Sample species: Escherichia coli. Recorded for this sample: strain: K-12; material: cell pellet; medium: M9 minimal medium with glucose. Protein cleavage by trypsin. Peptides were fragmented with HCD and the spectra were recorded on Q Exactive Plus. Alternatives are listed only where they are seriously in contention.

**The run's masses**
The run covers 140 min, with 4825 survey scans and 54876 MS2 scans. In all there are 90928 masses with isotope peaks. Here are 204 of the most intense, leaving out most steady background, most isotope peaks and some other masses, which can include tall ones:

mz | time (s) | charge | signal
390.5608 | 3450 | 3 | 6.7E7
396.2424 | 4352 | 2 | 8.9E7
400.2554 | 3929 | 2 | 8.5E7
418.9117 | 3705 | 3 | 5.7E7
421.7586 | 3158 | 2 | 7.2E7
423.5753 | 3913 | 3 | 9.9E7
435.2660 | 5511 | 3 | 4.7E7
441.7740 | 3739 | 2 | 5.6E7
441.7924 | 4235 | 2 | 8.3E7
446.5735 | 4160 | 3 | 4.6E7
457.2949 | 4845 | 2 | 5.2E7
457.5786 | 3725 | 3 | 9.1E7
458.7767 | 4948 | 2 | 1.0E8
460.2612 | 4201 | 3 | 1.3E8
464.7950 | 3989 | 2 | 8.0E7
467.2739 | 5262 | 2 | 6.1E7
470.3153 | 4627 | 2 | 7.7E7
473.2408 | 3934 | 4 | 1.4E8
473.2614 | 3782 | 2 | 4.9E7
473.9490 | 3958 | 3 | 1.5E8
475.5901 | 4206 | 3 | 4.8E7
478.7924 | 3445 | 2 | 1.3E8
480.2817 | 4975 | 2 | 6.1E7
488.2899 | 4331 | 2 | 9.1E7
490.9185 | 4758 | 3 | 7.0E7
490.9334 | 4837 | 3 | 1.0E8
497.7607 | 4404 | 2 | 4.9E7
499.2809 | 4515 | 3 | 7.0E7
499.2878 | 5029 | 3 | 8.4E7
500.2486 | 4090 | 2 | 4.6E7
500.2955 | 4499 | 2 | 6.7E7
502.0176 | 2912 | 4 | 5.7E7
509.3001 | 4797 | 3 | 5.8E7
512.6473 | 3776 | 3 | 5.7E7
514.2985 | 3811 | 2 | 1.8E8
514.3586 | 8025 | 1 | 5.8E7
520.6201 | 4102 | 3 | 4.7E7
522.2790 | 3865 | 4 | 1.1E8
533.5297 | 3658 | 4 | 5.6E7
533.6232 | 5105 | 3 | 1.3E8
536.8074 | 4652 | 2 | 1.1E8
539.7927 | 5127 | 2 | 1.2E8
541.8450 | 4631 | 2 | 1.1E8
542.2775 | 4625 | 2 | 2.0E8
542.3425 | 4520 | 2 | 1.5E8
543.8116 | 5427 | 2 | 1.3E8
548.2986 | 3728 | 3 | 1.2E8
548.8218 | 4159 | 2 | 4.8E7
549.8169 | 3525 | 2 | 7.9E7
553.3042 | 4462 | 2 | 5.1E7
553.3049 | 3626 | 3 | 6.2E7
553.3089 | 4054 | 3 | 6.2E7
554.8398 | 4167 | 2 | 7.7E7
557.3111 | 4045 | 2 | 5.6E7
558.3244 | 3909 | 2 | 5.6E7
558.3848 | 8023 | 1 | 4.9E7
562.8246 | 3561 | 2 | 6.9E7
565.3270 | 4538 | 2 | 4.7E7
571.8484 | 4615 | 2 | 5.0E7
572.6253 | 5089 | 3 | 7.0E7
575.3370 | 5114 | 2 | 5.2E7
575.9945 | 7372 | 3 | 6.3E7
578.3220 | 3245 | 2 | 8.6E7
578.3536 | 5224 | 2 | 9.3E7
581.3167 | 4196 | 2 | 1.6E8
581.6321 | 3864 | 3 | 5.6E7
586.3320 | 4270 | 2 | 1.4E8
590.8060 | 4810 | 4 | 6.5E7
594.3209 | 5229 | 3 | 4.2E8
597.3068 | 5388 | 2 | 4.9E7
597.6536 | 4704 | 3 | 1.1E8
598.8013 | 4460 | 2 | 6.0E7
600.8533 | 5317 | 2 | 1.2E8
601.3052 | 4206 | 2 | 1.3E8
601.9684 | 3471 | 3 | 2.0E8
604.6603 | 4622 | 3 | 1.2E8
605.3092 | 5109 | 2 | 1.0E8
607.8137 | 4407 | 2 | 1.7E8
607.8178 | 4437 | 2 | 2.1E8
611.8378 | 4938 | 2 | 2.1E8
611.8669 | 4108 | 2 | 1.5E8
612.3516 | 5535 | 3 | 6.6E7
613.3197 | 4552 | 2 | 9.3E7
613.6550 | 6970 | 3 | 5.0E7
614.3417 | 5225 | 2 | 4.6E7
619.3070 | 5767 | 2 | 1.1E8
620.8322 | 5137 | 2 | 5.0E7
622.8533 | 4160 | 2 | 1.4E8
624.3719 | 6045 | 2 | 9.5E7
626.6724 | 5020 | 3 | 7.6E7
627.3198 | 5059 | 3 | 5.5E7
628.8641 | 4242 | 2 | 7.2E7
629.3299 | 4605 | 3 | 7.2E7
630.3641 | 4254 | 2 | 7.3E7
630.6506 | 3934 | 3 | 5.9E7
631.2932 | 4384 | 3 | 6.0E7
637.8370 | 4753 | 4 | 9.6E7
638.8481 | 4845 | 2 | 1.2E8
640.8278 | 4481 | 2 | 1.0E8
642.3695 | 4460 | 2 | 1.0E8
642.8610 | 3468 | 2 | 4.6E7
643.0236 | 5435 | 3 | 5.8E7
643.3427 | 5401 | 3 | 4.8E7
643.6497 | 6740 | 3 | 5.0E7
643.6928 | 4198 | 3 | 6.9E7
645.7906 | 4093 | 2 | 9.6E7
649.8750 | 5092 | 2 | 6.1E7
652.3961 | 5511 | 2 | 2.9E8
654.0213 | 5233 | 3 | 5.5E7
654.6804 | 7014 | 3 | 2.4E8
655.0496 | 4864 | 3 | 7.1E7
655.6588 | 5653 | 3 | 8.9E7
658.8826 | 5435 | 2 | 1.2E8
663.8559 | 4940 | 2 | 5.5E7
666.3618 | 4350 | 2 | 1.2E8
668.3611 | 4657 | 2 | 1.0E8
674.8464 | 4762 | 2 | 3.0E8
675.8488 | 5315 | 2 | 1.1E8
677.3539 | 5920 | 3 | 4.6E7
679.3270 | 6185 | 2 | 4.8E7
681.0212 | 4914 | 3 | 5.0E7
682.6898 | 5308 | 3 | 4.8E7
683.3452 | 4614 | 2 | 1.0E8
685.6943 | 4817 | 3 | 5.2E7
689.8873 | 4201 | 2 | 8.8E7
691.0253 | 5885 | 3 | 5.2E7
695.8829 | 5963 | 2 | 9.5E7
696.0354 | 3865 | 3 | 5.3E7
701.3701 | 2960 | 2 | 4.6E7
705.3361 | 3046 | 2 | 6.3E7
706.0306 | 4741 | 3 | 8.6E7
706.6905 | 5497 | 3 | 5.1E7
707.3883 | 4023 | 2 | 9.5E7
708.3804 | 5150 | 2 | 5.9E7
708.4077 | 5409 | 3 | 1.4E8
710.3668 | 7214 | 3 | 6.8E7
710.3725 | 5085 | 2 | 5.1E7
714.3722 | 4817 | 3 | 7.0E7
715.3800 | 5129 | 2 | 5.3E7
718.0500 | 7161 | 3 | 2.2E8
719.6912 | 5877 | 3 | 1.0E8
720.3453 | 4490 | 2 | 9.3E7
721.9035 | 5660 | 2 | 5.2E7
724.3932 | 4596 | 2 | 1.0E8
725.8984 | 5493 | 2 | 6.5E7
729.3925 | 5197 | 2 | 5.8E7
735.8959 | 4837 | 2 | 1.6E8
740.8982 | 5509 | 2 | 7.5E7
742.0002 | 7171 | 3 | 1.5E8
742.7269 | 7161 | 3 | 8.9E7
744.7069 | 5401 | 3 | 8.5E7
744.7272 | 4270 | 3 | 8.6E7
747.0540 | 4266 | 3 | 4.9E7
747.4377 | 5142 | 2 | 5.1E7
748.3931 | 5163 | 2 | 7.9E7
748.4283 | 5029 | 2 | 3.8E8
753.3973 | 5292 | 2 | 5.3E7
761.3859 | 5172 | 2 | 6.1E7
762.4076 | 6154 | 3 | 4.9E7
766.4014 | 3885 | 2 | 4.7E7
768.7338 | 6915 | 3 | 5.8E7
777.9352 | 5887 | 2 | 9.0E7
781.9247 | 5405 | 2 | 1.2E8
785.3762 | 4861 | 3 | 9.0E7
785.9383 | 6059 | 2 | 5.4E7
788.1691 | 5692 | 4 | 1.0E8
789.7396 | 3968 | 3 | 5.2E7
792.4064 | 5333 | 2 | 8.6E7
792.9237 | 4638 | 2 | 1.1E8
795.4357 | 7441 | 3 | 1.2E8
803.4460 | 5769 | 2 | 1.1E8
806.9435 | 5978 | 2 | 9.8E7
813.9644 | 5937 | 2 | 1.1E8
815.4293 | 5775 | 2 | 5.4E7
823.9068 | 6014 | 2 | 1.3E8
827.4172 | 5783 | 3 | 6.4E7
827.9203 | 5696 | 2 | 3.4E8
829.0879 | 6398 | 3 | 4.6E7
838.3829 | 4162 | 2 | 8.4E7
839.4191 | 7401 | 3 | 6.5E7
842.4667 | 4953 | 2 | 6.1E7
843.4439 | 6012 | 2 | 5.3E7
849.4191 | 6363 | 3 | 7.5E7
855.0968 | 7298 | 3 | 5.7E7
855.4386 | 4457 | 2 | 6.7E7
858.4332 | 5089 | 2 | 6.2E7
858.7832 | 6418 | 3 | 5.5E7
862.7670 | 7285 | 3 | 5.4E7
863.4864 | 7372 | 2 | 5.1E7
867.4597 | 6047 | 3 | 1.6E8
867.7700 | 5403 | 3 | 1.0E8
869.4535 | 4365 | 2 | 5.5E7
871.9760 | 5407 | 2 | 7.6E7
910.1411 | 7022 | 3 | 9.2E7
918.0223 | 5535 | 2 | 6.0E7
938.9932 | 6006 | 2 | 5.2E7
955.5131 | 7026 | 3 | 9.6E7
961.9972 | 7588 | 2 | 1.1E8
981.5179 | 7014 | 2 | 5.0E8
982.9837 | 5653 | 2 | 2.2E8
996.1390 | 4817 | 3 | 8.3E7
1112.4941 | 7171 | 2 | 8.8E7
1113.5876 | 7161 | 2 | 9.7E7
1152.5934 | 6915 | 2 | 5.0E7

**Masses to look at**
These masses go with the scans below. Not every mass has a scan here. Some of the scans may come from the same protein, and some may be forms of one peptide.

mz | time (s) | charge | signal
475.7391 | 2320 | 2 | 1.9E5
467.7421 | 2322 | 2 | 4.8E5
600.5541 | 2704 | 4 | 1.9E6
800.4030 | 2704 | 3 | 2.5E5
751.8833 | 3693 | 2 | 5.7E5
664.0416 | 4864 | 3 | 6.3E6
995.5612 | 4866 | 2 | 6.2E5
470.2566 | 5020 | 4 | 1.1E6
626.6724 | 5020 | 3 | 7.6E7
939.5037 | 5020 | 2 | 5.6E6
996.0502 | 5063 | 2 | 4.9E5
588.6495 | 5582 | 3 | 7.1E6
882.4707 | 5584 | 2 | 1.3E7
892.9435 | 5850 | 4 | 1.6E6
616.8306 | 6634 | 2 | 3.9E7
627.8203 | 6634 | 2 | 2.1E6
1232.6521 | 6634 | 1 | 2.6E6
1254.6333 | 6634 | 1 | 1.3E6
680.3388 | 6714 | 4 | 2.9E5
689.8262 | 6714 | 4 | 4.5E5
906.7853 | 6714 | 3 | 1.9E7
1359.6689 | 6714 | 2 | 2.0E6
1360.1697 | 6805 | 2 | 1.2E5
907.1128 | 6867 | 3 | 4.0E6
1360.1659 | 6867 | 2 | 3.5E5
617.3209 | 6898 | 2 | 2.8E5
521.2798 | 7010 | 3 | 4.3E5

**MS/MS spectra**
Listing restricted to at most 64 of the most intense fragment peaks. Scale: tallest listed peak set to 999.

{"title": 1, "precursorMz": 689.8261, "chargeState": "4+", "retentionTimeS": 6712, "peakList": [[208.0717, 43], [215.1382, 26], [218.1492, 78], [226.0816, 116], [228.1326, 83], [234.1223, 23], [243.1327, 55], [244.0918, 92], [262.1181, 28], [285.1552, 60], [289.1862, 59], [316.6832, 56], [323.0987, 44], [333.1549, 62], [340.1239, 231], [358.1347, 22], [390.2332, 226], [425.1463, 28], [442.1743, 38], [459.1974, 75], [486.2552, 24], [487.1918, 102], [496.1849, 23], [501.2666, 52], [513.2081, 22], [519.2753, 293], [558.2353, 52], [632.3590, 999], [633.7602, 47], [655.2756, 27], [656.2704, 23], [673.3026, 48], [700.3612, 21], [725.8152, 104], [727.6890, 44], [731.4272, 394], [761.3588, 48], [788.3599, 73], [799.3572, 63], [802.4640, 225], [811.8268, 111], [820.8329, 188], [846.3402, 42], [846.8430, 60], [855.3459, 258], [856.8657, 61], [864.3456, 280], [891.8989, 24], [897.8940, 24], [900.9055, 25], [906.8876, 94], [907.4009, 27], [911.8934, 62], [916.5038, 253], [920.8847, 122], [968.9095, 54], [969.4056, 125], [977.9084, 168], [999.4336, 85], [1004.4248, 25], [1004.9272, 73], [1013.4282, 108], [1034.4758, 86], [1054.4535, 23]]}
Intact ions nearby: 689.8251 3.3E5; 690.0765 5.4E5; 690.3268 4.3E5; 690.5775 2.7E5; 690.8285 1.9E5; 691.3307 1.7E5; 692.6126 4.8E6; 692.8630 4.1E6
Candidate: ENNFALPAVNC(cam)VGTDSINAVLETAAK plus a calcium ion in place of two protons (+37.947 Da), site not determined (0.40)
Labelled peaks: y2 = 218.1492 | y3 = 289.1862 | y4 = 390.2332 | y5 = 519.2753 | y6 = 632.3590 | y6^2 = 316.6832 | y7 = 731.4272 | y8 = 802.4640 | y9 = 916.5038 | y17^2 = 900.9055 | y20^2 = 1034.4758 | b2 = 244.0918 | b3 = 358.1347 | y5-H2O = 501.2666 | y17-H2O^2 = 891.8989 | b2-H2O = 226.0816 | b3-H2O = 340.1239 | b4-H2O = 487.1918 | int. LE-CO = 215.1382 | int. IN = 228.1326 | int. NF-CO = 234.1223 | int. LE = 243.1327 | int. NF = 262.1181 | int. AVN = 285.1552 | int. NFA = 333.1549

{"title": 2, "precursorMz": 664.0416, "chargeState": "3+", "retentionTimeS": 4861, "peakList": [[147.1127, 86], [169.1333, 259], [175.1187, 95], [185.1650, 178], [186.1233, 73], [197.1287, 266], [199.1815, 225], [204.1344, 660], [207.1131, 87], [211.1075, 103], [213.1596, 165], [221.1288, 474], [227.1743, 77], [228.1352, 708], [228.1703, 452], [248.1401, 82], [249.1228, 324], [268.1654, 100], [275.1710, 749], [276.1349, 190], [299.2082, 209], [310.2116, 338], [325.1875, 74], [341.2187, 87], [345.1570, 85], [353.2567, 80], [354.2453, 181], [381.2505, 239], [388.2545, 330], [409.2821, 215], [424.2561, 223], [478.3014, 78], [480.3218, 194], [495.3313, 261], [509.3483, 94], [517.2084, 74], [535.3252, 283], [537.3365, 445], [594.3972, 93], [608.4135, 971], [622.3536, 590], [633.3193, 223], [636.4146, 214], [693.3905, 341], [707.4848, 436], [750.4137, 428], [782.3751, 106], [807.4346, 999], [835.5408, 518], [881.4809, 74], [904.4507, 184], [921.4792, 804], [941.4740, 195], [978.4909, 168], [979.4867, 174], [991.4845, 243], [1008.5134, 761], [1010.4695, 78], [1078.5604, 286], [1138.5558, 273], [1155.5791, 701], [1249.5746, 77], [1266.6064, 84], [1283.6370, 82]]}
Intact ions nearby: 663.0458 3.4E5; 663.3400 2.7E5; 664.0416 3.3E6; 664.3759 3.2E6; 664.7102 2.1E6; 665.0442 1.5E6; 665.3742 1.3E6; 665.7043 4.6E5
Candidate: VKAPVIVQFSNGGASFIAGK (0.99)
Labelled peaks: y1 = 147.1127 | y2 = 204.1344 | y3 = 275.1710 | y4 = 388.2545 | y5 = 535.3252 | y5^2 = 268.1654 | y6 = 622.3536 | y7 = 693.3905 | y8 = 750.4137 | y9 = 807.4346 | y10 = 921.4792 | y11 = 1008.5134 | y12 = 1155.5791 | y13 = 1283.6370 | b2 = 228.1703 | b3 = 299.2082 | b5 = 495.3313 | b6 = 608.4135 | b7 = 707.4848 | b7^2 = 354.2453 | b8 = 835.5408 | y2-H2O = 186.1233 | y10-NH3 = 904.4507 | y11-NH3 = 991.4845 | y12-NH3 = 1138.5558 | y13-NH3 = 1266.6064 | y13-H2O^2 = 633.3193 | b5-NH3 = 478.3014 | int. PV-CO = 169.1333 | int. VI-CO = 185.1650 | int. PV = 197.1287 | int. VI = 213.1596 | int. VQ = 228.1352 | int. QF-CO = 248.1401 | int. QF = 276.1349 | int. PVI = 310.2116 | int. IVQ = 341.2187 | int. APVI = 381.2505 | int. PVIV = 409.2821 | int. PVIVQ = 537.3365

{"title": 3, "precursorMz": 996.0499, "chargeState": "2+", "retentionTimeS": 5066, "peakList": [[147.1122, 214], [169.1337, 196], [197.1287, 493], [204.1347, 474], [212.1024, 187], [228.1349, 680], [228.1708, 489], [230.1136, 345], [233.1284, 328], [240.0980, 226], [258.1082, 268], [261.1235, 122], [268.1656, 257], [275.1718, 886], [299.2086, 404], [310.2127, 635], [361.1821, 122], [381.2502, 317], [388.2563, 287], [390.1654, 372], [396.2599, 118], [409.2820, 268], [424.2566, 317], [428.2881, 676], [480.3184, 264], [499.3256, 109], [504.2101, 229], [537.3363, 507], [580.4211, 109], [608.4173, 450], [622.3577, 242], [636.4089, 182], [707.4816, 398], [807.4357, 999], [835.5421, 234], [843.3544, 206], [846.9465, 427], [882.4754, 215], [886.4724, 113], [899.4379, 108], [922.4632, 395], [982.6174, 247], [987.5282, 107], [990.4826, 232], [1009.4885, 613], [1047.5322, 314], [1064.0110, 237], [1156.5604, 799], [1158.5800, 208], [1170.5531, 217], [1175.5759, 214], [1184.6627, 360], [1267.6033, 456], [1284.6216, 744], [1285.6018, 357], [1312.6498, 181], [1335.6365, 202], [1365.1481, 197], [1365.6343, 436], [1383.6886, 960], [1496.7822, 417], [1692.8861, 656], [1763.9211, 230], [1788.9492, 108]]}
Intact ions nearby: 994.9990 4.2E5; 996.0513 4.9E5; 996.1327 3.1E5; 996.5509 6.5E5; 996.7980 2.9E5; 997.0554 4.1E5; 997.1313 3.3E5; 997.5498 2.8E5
Relative to scan 2, the neutral mass is about 0.98 Da heavier. Recurring here: that scan's b7, b8, y1, y2, y3, y4, y6 and y9. Shifted by that mass: scan 2's y10 to 922.4632, y11 to 1009.4885, y12 to 1156.5604, y13 to 1284.6216.
Candidate: VKAPVIVQFSN(deam)GGASFIAGK (0.99)
Labelled peaks: y1 = 147.1122 | y2 = 204.1347 | y3 = 275.1718 | y4 = 388.2563 | y6 = 622.3577 | y9 = 807.4357 | y10 = 922.4632 | y11 = 1009.4885 | y12 = 1156.5604 | y13 = 1284.6216 | y14 = 1383.6886 | y15 = 1496.7822 | y17 = 1692.8861 | y17^2 = 846.9465 | y18 = 1763.9211 | y18^2 = 882.4754 | b2 = 228.1708 | b3 = 299.2086 | b4 = 396.2599 | b6 = 608.4173 | b7 = 707.4816 | b8 = 835.5421 | b9 = 982.6174 | b11 = 1184.6627 | y13-NH3 = 1267.6033 | a6 = 580.4211 | precursor-NH3^2 = 987.5282 | int. PV-CO = 169.1337 | int. PV = 197.1287 | int. VQ = 228.1349 | int. APV = 268.1656 | int. PVI = 310.2127 | int. APVI = 381.2502 | int. PVIV = 409.2820 | int. PVIVQ = 537.3363

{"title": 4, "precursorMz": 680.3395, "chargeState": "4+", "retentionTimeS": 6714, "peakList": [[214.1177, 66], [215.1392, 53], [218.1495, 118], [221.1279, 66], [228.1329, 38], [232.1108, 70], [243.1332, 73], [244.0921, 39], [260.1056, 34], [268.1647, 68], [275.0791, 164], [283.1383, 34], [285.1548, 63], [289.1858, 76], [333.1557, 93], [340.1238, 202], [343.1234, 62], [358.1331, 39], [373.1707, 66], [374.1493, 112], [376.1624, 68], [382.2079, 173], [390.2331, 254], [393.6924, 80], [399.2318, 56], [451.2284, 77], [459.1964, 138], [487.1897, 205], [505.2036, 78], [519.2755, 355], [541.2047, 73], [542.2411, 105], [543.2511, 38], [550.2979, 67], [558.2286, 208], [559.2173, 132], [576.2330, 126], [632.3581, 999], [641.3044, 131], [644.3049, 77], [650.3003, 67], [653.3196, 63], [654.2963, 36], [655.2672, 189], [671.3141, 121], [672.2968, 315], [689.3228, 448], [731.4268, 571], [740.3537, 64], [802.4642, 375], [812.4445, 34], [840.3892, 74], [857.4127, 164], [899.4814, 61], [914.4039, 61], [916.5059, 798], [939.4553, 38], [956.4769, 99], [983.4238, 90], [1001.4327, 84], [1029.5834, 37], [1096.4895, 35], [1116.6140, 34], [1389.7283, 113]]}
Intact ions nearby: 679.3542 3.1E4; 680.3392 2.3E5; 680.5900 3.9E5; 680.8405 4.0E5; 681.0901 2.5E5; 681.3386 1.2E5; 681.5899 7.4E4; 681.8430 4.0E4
Candidate: ENNFALPAVNC(cam)VGTDSINAVLETAAK (0.99)
Labelled peaks: y2 = 218.1495 | y3 = 289.1858 | y4 = 390.2331 | y5 = 519.2755 | y6 = 632.3581 | y7 = 731.4268 | y8 = 802.4642 | y9 = 916.5059 | y10 = 1029.5834 | y11 = 1116.6140 | y14 = 1389.7283 | b2 = 244.0921 | b3 = 358.1331 | b4 = 505.2036 | b5 = 576.2330 | b6 = 689.3228 | b8 = 857.4127 | b9 = 956.4769 | y9-NH3 = 899.4814 | y11-NH3^2 = 550.2979 | b3-H2O = 340.1238 | b4-H2O = 487.1897 | b5-H2O = 558.2286 | b5-NH3 = 559.2173 | b6-H2O = 671.3141 | b6-NH3 = 672.2968 | b8-NH3 = 840.3892 | b9-NH3 = 939.4553 | int. VN = 214.1177 | int. LE-CO = 215.1392 | int. IN = 228.1329 | int. C(cam)V-CO = 232.1108 | int. LE = 243.1332 | int. C(cam)V = 260.1056 | int. PAV = 268.1647 | int. NC(cam) = 275.0791 | int. AVN = 285.1548 | int. NFA = 333.1557 | int. VGTD = 373.1707 | int. VNC(cam) = 374.1493 | int. NNF = 376.1624 | int. PAVN = 382.2079 | int. PAVNC(cam) = 542.2411 | int. PAVNC(cam)V = 641.3044

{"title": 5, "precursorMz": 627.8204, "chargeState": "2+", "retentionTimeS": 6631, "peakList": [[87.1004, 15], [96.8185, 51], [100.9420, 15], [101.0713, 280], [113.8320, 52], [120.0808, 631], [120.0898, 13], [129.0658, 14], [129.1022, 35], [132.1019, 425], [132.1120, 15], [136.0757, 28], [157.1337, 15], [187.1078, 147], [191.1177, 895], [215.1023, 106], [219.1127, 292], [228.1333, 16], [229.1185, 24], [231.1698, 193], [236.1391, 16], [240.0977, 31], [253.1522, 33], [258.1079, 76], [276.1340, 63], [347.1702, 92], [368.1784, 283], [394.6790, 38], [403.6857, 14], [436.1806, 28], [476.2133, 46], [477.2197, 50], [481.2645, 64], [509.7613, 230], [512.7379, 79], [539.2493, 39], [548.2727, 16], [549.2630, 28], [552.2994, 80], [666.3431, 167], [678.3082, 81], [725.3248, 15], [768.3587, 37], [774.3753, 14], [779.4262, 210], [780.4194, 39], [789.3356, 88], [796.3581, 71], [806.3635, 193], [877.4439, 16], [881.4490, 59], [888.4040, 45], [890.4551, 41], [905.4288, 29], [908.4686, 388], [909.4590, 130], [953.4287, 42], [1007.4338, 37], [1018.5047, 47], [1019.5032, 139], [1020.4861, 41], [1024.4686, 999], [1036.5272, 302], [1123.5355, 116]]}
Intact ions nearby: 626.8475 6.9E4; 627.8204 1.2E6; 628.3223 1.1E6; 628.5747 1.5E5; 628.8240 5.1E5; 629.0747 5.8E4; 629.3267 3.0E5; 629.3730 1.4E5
Candidate: AFQELNAIDVL with a sodium ion in place of a proton (+21.982 Da) (unlocalised) (0.90)
Labelled peaks: y1 = 132.1019 | y2 = 231.1698 | y3 = 368.1784 | y4 = 481.2645 | y5 = 552.2994 | y6 = 666.3431 | y7 = 779.4262 | y8 = 908.4686 | y9 = 1036.5272 | b2 = 219.1127 | b3 = 347.1702 | b4 = 476.2133 | b7 = 774.3753 | b9 = 1024.4686 | b10 = 1123.5355 | y8-H2O = 890.4551 | y9-NH3 = 1019.5032 | b9-NH3 = 1007.4338 | a2 = 191.1177 | int. LN = 228.1333 | int. QE-H2O = 240.0977 | int. QE = 258.1079 | int. FQ = 276.1340 | int. NAID(na) = 436.1806 | imm Q = 101.0713 | imm F = 120.0808

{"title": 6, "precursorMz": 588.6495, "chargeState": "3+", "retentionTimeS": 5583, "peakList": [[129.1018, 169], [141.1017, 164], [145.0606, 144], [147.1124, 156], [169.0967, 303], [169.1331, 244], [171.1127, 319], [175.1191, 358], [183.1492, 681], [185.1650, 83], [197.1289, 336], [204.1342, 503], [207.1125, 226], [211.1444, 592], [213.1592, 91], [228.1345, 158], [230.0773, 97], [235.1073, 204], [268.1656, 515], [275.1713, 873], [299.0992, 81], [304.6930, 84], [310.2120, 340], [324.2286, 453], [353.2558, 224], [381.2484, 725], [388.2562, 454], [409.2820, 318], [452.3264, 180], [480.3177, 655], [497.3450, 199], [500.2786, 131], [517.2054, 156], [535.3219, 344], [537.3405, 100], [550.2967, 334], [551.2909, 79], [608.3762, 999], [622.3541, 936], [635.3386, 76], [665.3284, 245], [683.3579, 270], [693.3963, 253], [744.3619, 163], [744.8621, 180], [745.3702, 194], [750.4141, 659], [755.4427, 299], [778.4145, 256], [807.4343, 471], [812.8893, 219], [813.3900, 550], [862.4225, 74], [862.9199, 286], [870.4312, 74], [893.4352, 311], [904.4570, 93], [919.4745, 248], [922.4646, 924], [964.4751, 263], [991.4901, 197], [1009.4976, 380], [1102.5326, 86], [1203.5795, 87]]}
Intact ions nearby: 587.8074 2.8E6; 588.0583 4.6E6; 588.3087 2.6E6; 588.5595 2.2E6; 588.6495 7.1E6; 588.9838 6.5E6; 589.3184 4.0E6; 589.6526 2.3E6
Compared with scan 3, this peptide measures about 227.16 Da lighter. Shared peaks include scan 3's y1, y2, y3, y4, y6, y9, y10 and y11. Moved by the same mass: scan 3's b4 to 169.0967 (b2 here), b6 to 381.2484 (b4 here), b7 to 480.3177 (b5 here), b8 to 608.3762 (b6 here), b9 to 755.4427 (b7 here).
Candidate: APVIVQFSN(deam)GGASFIAGK (0.99)
Labelled peaks: y1 = 147.1124 | y2 = 204.1342 | y3 = 275.1713 | y4 = 388.2562 | y5 = 535.3219 | y6 = 622.3541 | y7 = 693.3963 | y8 = 750.4141 | y9 = 807.4343 | y10 = 922.4646 | y11 = 1009.4976 | b2 = 169.0967 | b3 = 268.1656 | b4 = 381.2484 | b5 = 480.3177 | b6 = 608.3762 | b7 = 755.4427 | y1-H2O = 129.1018 | y10-H2O = 904.4570 | y11-H2O = 991.4901 | a2 = 141.1017 | a4 = 353.2558 | a5 = 452.3264 | int. PV-CO = 169.1331 | int. VI-CO = 185.1650 | int. PV = 197.1289 | int. FS-CO = 207.1125 | int. VI = 213.1592 | int. VQ = 228.1345 | int. N(deam)GG = 230.0773 | int. FS = 235.1073 | int. PVI = 310.2120 | int. PVIV = 409.2820 | int. PVIVQ = 537.3405

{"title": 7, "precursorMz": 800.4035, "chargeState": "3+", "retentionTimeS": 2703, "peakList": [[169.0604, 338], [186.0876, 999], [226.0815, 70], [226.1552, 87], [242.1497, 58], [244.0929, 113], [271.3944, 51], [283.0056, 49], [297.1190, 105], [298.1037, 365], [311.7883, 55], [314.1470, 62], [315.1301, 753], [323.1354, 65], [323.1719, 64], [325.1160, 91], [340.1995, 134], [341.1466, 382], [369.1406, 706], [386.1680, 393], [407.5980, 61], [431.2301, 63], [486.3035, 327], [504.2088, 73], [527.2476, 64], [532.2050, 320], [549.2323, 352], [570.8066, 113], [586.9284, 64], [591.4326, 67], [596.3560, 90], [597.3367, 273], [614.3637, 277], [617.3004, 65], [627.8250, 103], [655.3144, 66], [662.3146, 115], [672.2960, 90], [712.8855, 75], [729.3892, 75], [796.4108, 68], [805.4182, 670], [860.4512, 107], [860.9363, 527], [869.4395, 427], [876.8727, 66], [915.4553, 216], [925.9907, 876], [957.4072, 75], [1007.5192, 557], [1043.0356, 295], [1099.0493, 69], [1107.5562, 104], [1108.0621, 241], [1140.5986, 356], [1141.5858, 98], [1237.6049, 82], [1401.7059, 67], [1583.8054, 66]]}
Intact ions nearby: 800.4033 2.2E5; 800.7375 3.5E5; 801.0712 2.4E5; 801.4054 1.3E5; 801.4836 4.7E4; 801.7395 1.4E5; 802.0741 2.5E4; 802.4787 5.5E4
Candidate: ANEAYLQGQLGNPKGEDQPNKK (0.99)
Labelled peaks: y4 = 486.3035 | y5 = 614.3637 | y6 = 729.3892 | y8 = 915.4553 | y10 = 1140.5986 | y10^2 = 570.8066 | y11^2 = 627.8250 | y13^2 = 712.8855 | y15^2 = 805.4182 | y16^2 = 869.4395 | y17^2 = 925.9907 | y18^2 = 1007.5192 | y19^2 = 1043.0356 | y20^2 = 1107.5562 | b2 = 186.0876 | b3 = 315.1301 | b4 = 386.1680 | b5 = 549.2323 | b6 = 662.3146 | y5-NH3 = 597.3367 | y11-NH3 = 1237.6049 | y15-H2O^2 = 796.4108 | y16-H2O^2 = 860.4512 | y16-NH3^2 = 860.9363 | y20-NH3^2 = 1099.0493 | b2-NH3 = 169.0604 | b3-H2O = 297.1190 | b3-NH3 = 298.1037 | b4-NH3 = 369.1406 | b5-NH3 = 532.2050 | int. NE-H2O = 226.0815 | int. PK = 226.1552 | int. LQ = 242.1497 | int. NE = 244.0929 | int. QGQ = 314.1470 | int. NPK = 340.1995 | int. DQP = 341.1466 | int. PKGED = 527.2476 | y20^2 isotope = 1108.0621

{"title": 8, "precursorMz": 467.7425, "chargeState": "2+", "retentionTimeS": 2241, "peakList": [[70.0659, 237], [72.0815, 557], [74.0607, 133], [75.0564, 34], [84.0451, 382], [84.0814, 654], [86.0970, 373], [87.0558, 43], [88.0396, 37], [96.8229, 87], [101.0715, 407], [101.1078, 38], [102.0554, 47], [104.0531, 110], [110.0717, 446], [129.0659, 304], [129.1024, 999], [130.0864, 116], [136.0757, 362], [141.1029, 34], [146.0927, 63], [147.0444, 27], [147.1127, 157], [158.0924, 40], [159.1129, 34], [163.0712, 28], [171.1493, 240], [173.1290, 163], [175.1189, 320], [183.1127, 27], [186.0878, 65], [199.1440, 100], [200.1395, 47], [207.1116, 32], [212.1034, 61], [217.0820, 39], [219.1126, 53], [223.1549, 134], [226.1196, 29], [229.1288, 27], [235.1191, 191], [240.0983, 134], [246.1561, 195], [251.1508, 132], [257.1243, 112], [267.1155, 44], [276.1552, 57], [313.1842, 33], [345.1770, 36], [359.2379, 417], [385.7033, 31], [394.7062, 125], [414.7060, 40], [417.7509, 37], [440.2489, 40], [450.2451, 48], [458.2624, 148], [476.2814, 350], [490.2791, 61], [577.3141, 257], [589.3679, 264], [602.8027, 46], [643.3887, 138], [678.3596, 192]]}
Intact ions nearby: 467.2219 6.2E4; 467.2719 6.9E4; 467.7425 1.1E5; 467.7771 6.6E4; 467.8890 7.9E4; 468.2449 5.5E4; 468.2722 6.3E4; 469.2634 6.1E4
Candidate: AGQTSMIAR (0.99)
Labelled peaks: y1 = 175.1189 | y2 = 246.1561 | y3 = 359.2379 | y4 = 490.2791 | y5 = 577.3141 | y6 = 678.3596 | b2 = 129.0659 | b3 = 257.1243 | y1-NH3 = 158.0924 | y7-H2O^2 = 394.7062 | b3-NH3 = 240.0983 | a2 = 101.0715 | a3 = 229.1288 | imm T = 74.0607 | imm Q-NH3 = 84.0451 | imm L/I = 86.0970 | imm M = 104.0531

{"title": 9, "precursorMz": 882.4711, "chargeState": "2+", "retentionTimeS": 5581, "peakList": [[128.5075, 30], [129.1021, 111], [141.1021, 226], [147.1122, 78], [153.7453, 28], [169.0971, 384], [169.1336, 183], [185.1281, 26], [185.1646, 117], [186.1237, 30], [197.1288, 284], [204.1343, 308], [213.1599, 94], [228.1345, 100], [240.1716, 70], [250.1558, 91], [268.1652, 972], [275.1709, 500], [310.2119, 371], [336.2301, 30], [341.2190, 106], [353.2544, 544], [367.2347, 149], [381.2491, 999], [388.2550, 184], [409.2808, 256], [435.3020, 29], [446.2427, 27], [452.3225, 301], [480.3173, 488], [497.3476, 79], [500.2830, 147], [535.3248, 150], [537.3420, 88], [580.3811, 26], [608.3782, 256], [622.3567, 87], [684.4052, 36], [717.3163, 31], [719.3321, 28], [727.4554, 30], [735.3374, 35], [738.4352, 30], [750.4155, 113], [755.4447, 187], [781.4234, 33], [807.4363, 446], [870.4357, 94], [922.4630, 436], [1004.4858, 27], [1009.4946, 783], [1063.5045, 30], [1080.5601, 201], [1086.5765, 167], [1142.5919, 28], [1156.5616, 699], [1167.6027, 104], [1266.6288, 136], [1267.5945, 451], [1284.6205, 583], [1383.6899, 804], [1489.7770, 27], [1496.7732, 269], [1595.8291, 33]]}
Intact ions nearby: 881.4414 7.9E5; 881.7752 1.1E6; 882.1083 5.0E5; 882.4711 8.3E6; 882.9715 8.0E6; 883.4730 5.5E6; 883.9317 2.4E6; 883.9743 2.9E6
The same neutral mass as scan 6, in a different charge state and at about the same time. The peaks in common include that scan's y3, y4, y5, y6, y8, y9, y10 and y11.
Candidate: APVIVQFSN(deam)GGASFIAGK (0.99)
Labelled peaks: y1 = 147.1122 | y2 = 204.1343 | y3 = 275.1709 | y4 = 388.2550 | y5 = 535.3248 | y6 = 622.3567 | y8 = 750.4155 | y9 = 807.4363 | y10 = 922.4630 | y11 = 1009.4946 | y12 = 1156.5616 | y13 = 1284.6205 | y14 = 1383.6899 | y15 = 1496.7732 | y16 = 1595.8291 | b2 = 169.0971 | b3 = 268.1652 | b4 = 381.2491 | b5 = 480.3173 | b6 = 608.3782 | b7 = 755.4447 | b12 = 1142.5919 | b15 = 1489.7770 | y1-H2O = 129.1021 | y2-H2O = 186.1237 | y13-NH3 = 1267.5945 | b3-H2O = 250.1558 | a2 = 141.1021 | a3 = 240.1716 | a4 = 353.2544 | a5 = 452.3225 | a6 = 580.3811 | int. PV-CO = 169.1336 | int. IA = 185.1281 | int. VI-CO = 185.1646 | int. PV = 197.1288 | int. VI = 213.1599 | int. VQ = 228.1345 | int. PVI = 310.2119 | int. IVQ = 341.2190 | int. PVIV = 409.2808 | int. PVIVQ = 537.3420 | int. PVIVQF = 684.4052

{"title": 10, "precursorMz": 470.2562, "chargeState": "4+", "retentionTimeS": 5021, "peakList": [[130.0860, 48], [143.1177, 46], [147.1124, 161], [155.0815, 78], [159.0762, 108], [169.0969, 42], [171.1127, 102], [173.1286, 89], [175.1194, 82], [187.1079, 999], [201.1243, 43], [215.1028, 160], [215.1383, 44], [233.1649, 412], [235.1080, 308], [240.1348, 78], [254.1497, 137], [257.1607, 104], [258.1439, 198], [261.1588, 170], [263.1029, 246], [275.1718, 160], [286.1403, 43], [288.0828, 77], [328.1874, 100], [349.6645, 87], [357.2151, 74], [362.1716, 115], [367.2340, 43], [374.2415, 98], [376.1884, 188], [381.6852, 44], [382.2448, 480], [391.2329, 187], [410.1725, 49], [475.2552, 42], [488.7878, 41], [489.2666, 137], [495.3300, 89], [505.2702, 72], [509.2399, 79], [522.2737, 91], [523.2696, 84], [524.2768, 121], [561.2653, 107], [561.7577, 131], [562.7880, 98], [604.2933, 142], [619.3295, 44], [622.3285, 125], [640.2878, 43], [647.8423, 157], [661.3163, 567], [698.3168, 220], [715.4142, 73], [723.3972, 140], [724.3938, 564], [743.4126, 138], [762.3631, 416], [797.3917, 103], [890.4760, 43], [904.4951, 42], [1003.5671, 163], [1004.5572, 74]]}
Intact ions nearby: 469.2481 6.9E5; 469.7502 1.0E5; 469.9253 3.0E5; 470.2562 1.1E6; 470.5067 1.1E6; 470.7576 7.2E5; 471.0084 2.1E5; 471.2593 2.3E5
Candidate: IFDFVKPGVITGDDVQK (0.99)
Labelled peaks: y1 = 147.1124 | y2 = 275.1718 | y3 = 374.2415 | y4 = 489.2666 | y5 = 604.2933 | y6 = 661.3163 | y7 = 762.3631 | y7^2 = 381.6852 | b2 = 261.1588 | b3 = 376.1884 | b5 = 622.3285 | b8 = 904.4951 | b9 = 1003.5671 | y1-NH3 = 130.0860 | y2-H2O = 257.1607 | y2-NH3 = 258.1439 | y3-NH3 = 357.2151 | y14-NH3^2 = 743.4126 | a2 = 233.1649 | int. PGV = 254.1497 | int. GDD = 288.0828 | int. DFV = 362.1716 | int. PGVI = 367.2340 | int. VKPG = 382.2448 | int. FDF = 410.1725 | int. FDFV = 509.2399

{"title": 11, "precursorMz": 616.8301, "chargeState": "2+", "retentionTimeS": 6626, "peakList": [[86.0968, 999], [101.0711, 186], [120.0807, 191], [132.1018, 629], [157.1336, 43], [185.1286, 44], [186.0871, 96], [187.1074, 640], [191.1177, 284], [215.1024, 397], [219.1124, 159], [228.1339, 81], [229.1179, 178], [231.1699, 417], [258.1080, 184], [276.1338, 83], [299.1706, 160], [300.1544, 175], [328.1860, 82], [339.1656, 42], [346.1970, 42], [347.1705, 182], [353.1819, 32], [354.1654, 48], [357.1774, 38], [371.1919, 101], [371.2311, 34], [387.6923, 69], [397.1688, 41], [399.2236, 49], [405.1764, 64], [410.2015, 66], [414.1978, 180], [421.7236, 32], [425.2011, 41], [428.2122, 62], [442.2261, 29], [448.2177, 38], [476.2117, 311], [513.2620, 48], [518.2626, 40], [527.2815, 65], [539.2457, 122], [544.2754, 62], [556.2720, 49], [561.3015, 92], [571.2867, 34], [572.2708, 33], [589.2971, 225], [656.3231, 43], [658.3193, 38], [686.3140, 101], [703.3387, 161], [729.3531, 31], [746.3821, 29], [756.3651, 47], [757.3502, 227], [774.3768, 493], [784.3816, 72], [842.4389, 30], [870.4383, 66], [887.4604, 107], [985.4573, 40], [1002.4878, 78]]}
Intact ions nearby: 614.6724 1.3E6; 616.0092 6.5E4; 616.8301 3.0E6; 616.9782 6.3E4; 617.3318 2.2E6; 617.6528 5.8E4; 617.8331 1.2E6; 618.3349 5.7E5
Relative to scan 5, this peptide measures about 21.98 Da lighter. Shared peaks include scan 5's b2, b3, b4, b7, y1 and y2. Shifted by that mass: scan 5's b9 to 1002.4878, y3 to 346.1970.
Candidate: AFQELNAIDVL (0.99)
Labelled peaks: y1 = 132.1018 | y2 = 231.1699 | y3 = 346.1970 | b2 = 219.1124 | b3 = 347.1705 | b4 = 476.2117 | b5 = 589.2971 | b6 = 703.3387 | b7 = 774.3768 | b8 = 887.4604 | b9 = 1002.4878 | y3-H2O = 328.1860 | b5-H2O = 571.2867 | b5-NH3 = 572.2708 | b6-NH3 = 686.3140 | b7-H2O = 756.3651 | b7-NH3 = 757.3502 | b8-NH3 = 870.4383 | b9-NH3 = 985.4573 | a2 = 191.1177 | a4 = 448.2177 | a5 = 561.3015 | a7 = 746.3821 | int. AI-CO = 157.1336 | int. AI = 185.1286 | int. NA = 186.0871 | int. DV-CO = 187.1074 | int. DV = 215.1024 | int. LN = 228.1339 | int. ID = 229.1179 | int. QE = 258.1080 | int. FQ = 276.1338 | int. LNA = 299.1706 | int. AID = 300.1544 | int. ELN-H2O = 339.1656 | int. QEL-H2O = 353.1819 | int. ELN = 357.1774 | int. QEL = 371.1919 | int. AIDV = 399.2236 | int. FQE = 405.1764 | int. NAID = 414.1978 | int. ELNA = 428.2122 | int. FQEL = 518.2626 | imm L/I = 86.0968 | imm Q = 101.0711 | imm F = 120.0807

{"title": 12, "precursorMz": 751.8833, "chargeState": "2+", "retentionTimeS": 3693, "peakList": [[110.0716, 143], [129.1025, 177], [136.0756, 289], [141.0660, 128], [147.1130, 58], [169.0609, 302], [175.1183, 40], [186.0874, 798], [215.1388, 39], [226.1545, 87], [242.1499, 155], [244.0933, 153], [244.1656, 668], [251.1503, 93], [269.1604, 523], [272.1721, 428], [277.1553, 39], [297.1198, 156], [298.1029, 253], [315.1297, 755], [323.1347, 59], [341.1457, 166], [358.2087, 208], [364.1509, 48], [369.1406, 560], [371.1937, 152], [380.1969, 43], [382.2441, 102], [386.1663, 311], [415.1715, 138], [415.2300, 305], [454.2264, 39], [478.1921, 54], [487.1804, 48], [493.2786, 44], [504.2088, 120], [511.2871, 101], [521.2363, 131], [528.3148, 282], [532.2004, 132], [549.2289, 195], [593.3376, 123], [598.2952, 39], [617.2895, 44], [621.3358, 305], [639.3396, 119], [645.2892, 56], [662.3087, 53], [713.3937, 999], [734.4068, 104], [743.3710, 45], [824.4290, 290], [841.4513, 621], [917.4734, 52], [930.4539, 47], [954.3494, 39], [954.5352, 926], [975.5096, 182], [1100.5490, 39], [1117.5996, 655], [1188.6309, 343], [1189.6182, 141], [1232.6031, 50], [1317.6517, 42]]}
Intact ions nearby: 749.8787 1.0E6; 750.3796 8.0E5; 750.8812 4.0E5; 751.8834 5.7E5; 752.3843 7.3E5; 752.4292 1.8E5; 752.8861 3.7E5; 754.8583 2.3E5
Against scan 7, this peptide measures about 896.44 Da lighter. Recurring here: that scan's b2, b3, b4, b5 and b6. Moved by the same mass: that scan's y10 to 244.1656 (y2 here).
Candidate: ANEAYLQGQLGNPK (0.99)
Labelled peaks: y1 = 147.1130 | y2 = 244.1656 | y3 = 358.2087 | y4 = 415.2300 | y5 = 528.3148 | y7 = 713.3937 | y8 = 841.4513 | y9 = 954.5352 | y10 = 1117.5996 | y11 = 1188.6309 | b2 = 186.0874 | b3 = 315.1297 | b4 = 386.1663 | b5 = 549.2289 | b6 = 662.3087 | y1-H2O = 129.1025 | y2-H2O = 226.1545 | y5-NH3 = 511.2871 | y6-NH3 = 639.3396 | y8-NH3 = 824.4290 | b2-NH3 = 169.0609 | b3-H2O = 297.1198 | b3-NH3 = 298.1029 | b4-NH3 = 369.1406 | b5-NH3 = 532.2004 | b6-NH3 = 645.2892 | a5 = 521.2363 | precursor-NH3^2 = 743.3710 | int. LQ = 242.1499 | int. NE = 244.0933 | int. YL = 277.1553 | int. EAY = 364.1509 | int. NEAY = 478.1921 | imm Y = 136.0756

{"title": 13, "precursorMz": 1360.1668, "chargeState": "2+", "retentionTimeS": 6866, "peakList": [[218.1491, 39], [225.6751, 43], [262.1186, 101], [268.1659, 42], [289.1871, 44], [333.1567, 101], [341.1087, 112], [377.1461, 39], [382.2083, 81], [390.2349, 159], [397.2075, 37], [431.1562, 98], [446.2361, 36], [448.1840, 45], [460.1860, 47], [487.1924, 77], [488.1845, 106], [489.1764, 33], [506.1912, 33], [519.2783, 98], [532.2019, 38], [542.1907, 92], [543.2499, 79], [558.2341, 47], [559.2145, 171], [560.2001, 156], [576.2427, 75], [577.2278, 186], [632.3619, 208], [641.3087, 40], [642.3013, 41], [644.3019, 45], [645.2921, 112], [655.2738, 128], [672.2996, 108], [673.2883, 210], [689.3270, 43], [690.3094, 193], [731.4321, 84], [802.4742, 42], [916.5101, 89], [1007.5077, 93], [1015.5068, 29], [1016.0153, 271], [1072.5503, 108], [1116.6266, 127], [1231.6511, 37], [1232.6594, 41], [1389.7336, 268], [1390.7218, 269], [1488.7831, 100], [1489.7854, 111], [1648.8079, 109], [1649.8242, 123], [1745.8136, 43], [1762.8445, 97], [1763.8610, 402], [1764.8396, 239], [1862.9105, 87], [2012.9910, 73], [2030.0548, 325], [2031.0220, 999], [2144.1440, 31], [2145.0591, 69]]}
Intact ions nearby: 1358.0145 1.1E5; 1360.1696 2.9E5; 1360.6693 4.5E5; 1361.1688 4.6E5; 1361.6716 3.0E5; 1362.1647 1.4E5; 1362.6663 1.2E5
Relative to scan 4, this peptide measures about 0.99 Da heavier. Recurring here: scan 4's y4, y5, y6, y7, y8, y9, y11 and y14.
Candidate: ENNFALPAVN(deam)C(cam)VGTDSINAVLETAAK (0.90)
Labelled peaks: y2 = 218.1491 | y3 = 289.1871 | y4 = 390.2349 | y5 = 519.2783 | y6 = 632.3619 | y7 = 731.4321 | y8 = 802.4742 | y9 = 916.5101 | y11 = 1116.6266 | y12 = 1231.6511 | y14 = 1389.7336 | y15 = 1488.7831 | y16 = 1648.8079 | y17 = 1763.8610 | y18 = 1862.9105 | y20 = 2031.0220 | y20^2 = 1016.0153 | y21^2 = 1072.5503 | b5 = 576.2427 | b6 = 689.3270 | y20-H2O = 2012.9910 | y20-NH3^2 = 1007.5077 | b3-NH3 = 341.1087 | b4-H2O = 487.1924 | b4-NH3 = 488.1845 | b5-H2O = 558.2341 | b5-NH3 = 559.2145 | b6-NH3 = 672.2996 | int. NF = 262.1186 | int. PAV = 268.1659 | int. NFA = 333.1567 | y12 isotope = 1232.6594 | y15 isotope = 1489.7854 | y16 isotope = 1649.8242

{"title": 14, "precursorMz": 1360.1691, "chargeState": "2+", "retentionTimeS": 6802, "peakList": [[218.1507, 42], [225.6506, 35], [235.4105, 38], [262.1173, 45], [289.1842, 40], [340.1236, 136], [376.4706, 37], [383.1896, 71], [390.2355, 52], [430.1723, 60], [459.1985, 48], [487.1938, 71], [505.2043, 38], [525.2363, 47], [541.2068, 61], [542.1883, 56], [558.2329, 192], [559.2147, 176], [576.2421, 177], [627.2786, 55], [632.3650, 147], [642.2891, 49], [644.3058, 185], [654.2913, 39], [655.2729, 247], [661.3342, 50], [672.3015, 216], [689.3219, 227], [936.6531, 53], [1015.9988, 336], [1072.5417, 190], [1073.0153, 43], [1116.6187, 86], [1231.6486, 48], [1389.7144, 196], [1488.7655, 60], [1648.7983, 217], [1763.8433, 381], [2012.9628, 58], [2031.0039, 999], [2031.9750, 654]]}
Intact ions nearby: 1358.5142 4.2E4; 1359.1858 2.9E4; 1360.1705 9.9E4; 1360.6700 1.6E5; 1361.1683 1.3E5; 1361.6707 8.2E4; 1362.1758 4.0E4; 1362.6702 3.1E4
Same precursor as scan 13. Shared peaks include scan 13's y12, y14, y15, y16, y17, y20, y20^2 and y21^2.
Candidate: ENNFALPAVN(deam)C(cam)VGTDSINAVLETAAK (0.99)
Labelled peaks: y2 = 218.1507 | y3 = 289.1842 | y4 = 390.2355 | y6 = 632.3650 | y11 = 1116.6187 | y12 = 1231.6486 | y14 = 1389.7144 | y15 = 1488.7655 | y16 = 1648.7983 | y17 = 1763.8433 | y20 = 2031.0039 | y20^2 = 1015.9988 | y21^2 = 1072.5417 | b4 = 505.2043 | b5 = 576.2421 | b6 = 689.3219 | y20-H2O = 2012.9628 | b3-H2O = 340.1236 | b4-H2O = 487.1938 | b5-H2O = 558.2329 | b5-NH3 = 559.2147 | b6-NH3 = 672.3015 | int. NF = 262.1173 | int. PAVN(deam) = 383.1896 | int. PAVN(deam)C(cam)V = 642.2891

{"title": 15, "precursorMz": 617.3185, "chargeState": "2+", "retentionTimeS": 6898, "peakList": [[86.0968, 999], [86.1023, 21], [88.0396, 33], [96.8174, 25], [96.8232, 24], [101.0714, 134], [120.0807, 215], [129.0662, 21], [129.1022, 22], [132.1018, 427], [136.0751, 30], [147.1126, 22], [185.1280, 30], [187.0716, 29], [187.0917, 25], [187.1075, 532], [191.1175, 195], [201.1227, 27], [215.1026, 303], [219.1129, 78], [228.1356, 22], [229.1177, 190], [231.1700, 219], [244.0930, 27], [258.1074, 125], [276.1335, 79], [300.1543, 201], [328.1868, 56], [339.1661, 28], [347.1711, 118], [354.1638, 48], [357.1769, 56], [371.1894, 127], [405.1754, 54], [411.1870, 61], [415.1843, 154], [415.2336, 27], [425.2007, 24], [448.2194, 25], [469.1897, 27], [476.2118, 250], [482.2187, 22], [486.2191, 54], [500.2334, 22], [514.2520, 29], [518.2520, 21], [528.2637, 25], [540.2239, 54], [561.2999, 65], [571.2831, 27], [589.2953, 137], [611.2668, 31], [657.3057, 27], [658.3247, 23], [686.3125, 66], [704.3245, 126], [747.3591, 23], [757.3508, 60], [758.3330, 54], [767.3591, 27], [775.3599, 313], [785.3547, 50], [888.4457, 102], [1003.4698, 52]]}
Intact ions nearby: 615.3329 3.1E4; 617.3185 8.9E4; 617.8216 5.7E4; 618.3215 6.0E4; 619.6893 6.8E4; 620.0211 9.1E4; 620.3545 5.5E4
Relative to scan 11, this peptide measures about 0.98 Da heavier. Shared peaks include that scan's b2, b3, b4, b5, y1 and y2. Moved by the same mass: that scan's b6 to 704.3245, b7 to 775.3599, b8 to 888.4457, b9 to 1003.4698.
Candidate: AFQELN(deam)AIDVL (0.99)
Labelled peaks: y1 = 132.1018 | y2 = 231.1700 | b2 = 219.1129 | b3 = 347.1711 | b4 = 476.2118 | b5 = 589.2953 | b6 = 704.3245 | b7 = 775.3599 | b8 = 888.4457 | b9 = 1003.4698 | y3-H2O = 328.1868 | b5-H2O = 571.2831 | b6-H2O = 686.3125 | b7-H2O = 757.3508 | b7-NH3 = 758.3330 | a2 = 191.1175 | a4 = 448.2194 | a5 = 561.2999 | int. AI = 185.1280 | int. N(deam)A = 187.0716 | int. DV-CO = 187.1075 | int. LN(deam)-CO = 201.1227 | int. DV = 215.1026 | int. LN(deam) = 229.1177 | int. QE = 258.1074 | int. FQ = 276.1335 | int. LN(deam)A = 300.1543 | int. QEL = 371.1894 | int. FQE = 405.1754 | int. N(deam)AID = 415.1843 | int. QELN(deam) = 486.2191 | imm L/I = 86.0968 | imm D = 88.0396 | imm Q = 101.0714 | imm F = 120.0807

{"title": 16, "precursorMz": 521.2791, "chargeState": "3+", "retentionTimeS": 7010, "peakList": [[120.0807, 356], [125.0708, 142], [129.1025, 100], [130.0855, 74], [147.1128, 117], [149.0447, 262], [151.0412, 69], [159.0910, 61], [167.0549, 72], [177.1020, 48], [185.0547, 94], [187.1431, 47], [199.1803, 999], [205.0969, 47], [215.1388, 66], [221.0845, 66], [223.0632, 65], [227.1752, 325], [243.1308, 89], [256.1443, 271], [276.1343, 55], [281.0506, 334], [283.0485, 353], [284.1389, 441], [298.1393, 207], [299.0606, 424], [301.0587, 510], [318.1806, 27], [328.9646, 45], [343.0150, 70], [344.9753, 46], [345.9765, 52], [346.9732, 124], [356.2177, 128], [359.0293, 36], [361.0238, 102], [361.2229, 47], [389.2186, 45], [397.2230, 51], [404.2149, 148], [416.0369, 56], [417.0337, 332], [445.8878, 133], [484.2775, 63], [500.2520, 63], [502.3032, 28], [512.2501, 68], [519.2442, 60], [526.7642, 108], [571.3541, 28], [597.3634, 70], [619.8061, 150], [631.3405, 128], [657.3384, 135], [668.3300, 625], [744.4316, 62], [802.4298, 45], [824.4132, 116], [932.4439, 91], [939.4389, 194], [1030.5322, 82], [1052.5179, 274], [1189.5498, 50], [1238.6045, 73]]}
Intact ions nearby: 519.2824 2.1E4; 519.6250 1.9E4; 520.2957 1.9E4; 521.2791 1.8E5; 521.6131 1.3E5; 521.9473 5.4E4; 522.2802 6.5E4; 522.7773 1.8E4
Candidate: LLPWIDGLLDAGEK + a sodium ion in place of a proton (+21.982 Da) (site open) (0.90)
Labelled peaks: y1 = 147.1128 | y2 = 298.1393 | y8 = 824.4132 | y9 = 939.4389 | y10 = 1052.5179 | y10^2 = 526.7642 | y11 = 1238.6045 | y11^2 = 619.8061 | y12^2 = 668.3300 | y12^3 = 445.8878 | b2 = 227.1752 | y1-H2O = 129.1025 | y1-NH3 = 130.0855 | a2 = 199.1803 | int. LPW = 397.2230 | int. PWID = 512.2501 | imm W = 159.0910

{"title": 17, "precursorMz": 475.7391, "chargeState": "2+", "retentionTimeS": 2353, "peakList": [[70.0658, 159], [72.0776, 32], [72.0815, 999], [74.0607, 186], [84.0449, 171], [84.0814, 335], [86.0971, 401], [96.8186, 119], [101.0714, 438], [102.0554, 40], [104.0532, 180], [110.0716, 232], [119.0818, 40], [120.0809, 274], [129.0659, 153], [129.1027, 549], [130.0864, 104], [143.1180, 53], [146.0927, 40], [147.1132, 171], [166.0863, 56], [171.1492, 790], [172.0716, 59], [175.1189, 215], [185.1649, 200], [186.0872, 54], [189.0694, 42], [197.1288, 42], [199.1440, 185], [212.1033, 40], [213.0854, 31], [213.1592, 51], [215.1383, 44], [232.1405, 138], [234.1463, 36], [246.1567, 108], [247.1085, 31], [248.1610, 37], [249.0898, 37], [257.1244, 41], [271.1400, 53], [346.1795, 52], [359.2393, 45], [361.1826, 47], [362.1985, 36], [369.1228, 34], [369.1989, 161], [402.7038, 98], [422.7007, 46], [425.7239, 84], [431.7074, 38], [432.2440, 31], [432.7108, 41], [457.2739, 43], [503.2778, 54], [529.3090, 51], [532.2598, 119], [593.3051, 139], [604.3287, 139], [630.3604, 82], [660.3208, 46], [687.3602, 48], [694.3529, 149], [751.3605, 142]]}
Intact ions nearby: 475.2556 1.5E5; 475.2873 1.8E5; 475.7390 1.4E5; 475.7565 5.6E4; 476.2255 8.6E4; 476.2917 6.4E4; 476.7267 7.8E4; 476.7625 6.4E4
Against scan 8, the neutral mass is about 15.99 Da heavier. Shared peaks include scan 8's b2, b3, y1, y2 and y3. Moved by the same mass: scan 8's y5 to 593.3051, y6 to 694.3529.
Candidate: AGQTSM(ox)IAR (0.99)
Labelled peaks: y1 = 175.1189 | y2 = 246.1567 | y3 = 359.2393 | y5 = 593.3051 | y6 = 694.3529 | b2 = 129.0659 | b3 = 257.1244 | y5-CH4SO = 529.3090 | y6-CH4SO = 630.3604 | y7-H2O^2 = 402.7038 | y8-NH3^2 = 431.7074 | a2 = 101.0714 | imm T = 74.0607 | imm Q-NH3 = 84.0449 | imm L/I = 86.0971 | imm M = 104.0532
Likely co-fragmented peptide: VVM(ox)TADAVK, 2+, precursor 475.25. Ions: y1 = 147.1132 | b2 = 199.1440 | b3 = 346.1795 | y4 = 432.2440 | y6 = 604.3287 | y7 = 751.3605

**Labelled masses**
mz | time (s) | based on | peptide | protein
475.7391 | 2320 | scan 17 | AGQTSM(ox)IAR | fbaA
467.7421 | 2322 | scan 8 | AGQTSMIAR | fbaA
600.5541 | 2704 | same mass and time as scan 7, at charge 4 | ANEAYLQGQLGNPKGEDQPNKK | fbaA
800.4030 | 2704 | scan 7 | ANEAYLQGQLGNPKGEDQPNKK | fbaA
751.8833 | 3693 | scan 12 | ANEAYLQGQLGNPK | fbaA
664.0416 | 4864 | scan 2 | VKAPVIVQFSNGGASFIAGK | fbaA
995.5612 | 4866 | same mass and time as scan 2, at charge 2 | VKAPVIVQFSNGGASFIAGK | fbaA
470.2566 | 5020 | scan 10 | IFDFVKPGVITGDDVQK | fbaA
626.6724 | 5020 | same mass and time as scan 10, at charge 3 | IFDFVKPGVITGDDVQK | fbaA
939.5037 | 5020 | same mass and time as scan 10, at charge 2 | IFDFVKPGVITGDDVQK | fbaA
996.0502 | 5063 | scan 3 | VKAPVIVQFSN(deam)GGASFIAGK | fbaA
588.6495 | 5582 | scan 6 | APVIVQFSN(deam)GGASFIAGK | fbaA
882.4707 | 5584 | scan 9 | APVIVQFSN(deam)GGASFIAGK | fbaA
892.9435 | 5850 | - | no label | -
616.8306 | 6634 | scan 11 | AFQELNAIDVL | fbaA
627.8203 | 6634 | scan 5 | AFQELNAIDVL plus a sodium ion in place of a proton (+21.982 Da), site not determined | fbaA
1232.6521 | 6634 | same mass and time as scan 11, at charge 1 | AFQELNAIDVL | fbaA
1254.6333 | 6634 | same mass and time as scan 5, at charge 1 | AFQELNAIDVL + a sodium ion in place of a proton (+21.982 Da) (site open) | fbaA
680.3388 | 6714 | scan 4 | ENNFALPAVNC(cam)VGTDSINAVLETAAK | fbaA
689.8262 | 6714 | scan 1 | ENNFALPAVNC(cam)VGTDSINAVLETAAK with a calcium ion in place of two protons (+37.947 Da); the site is not settled (only a guess) | fbaA, if the peptide is right
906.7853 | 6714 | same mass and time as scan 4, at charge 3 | ENNFALPAVNC(cam)VGTDSINAVLETAAK | fbaA
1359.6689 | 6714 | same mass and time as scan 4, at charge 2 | ENNFALPAVNC(cam)VGTDSINAVLETAAK | fbaA
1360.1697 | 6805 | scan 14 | ENNFALPAVN(deam)C(cam)VGTDSINAVLETAAK | fbaA
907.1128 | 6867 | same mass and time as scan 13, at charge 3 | ENNFALPAVN(deam)C(cam)VGTDSINAVLETAAK | fbaA
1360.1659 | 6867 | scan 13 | ENNFALPAVN(deam)C(cam)VGTDSINAVLETAAK | fbaA
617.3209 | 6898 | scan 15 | AFQELN(deam)AIDVL | fbaA
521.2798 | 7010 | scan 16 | LLPWIDGLLDAGEK plus a sodium ion in place of a proton (+21.982 Da), site not determined | fbaA

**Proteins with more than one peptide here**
- Scans 2, 3, 4, 5, 6, 7, 8, 9, 10, 11, 12, 13, 14, 15, 16 and 17: 9 peptides of Fructose-bisphosphate aldolase class 2 (fbaA, P0AB72). These scans cover residues 4-20, 27-72, 116-129, 306-327, 337-345 and 349-359 of its 359 residues. Scan 1 may belong here too.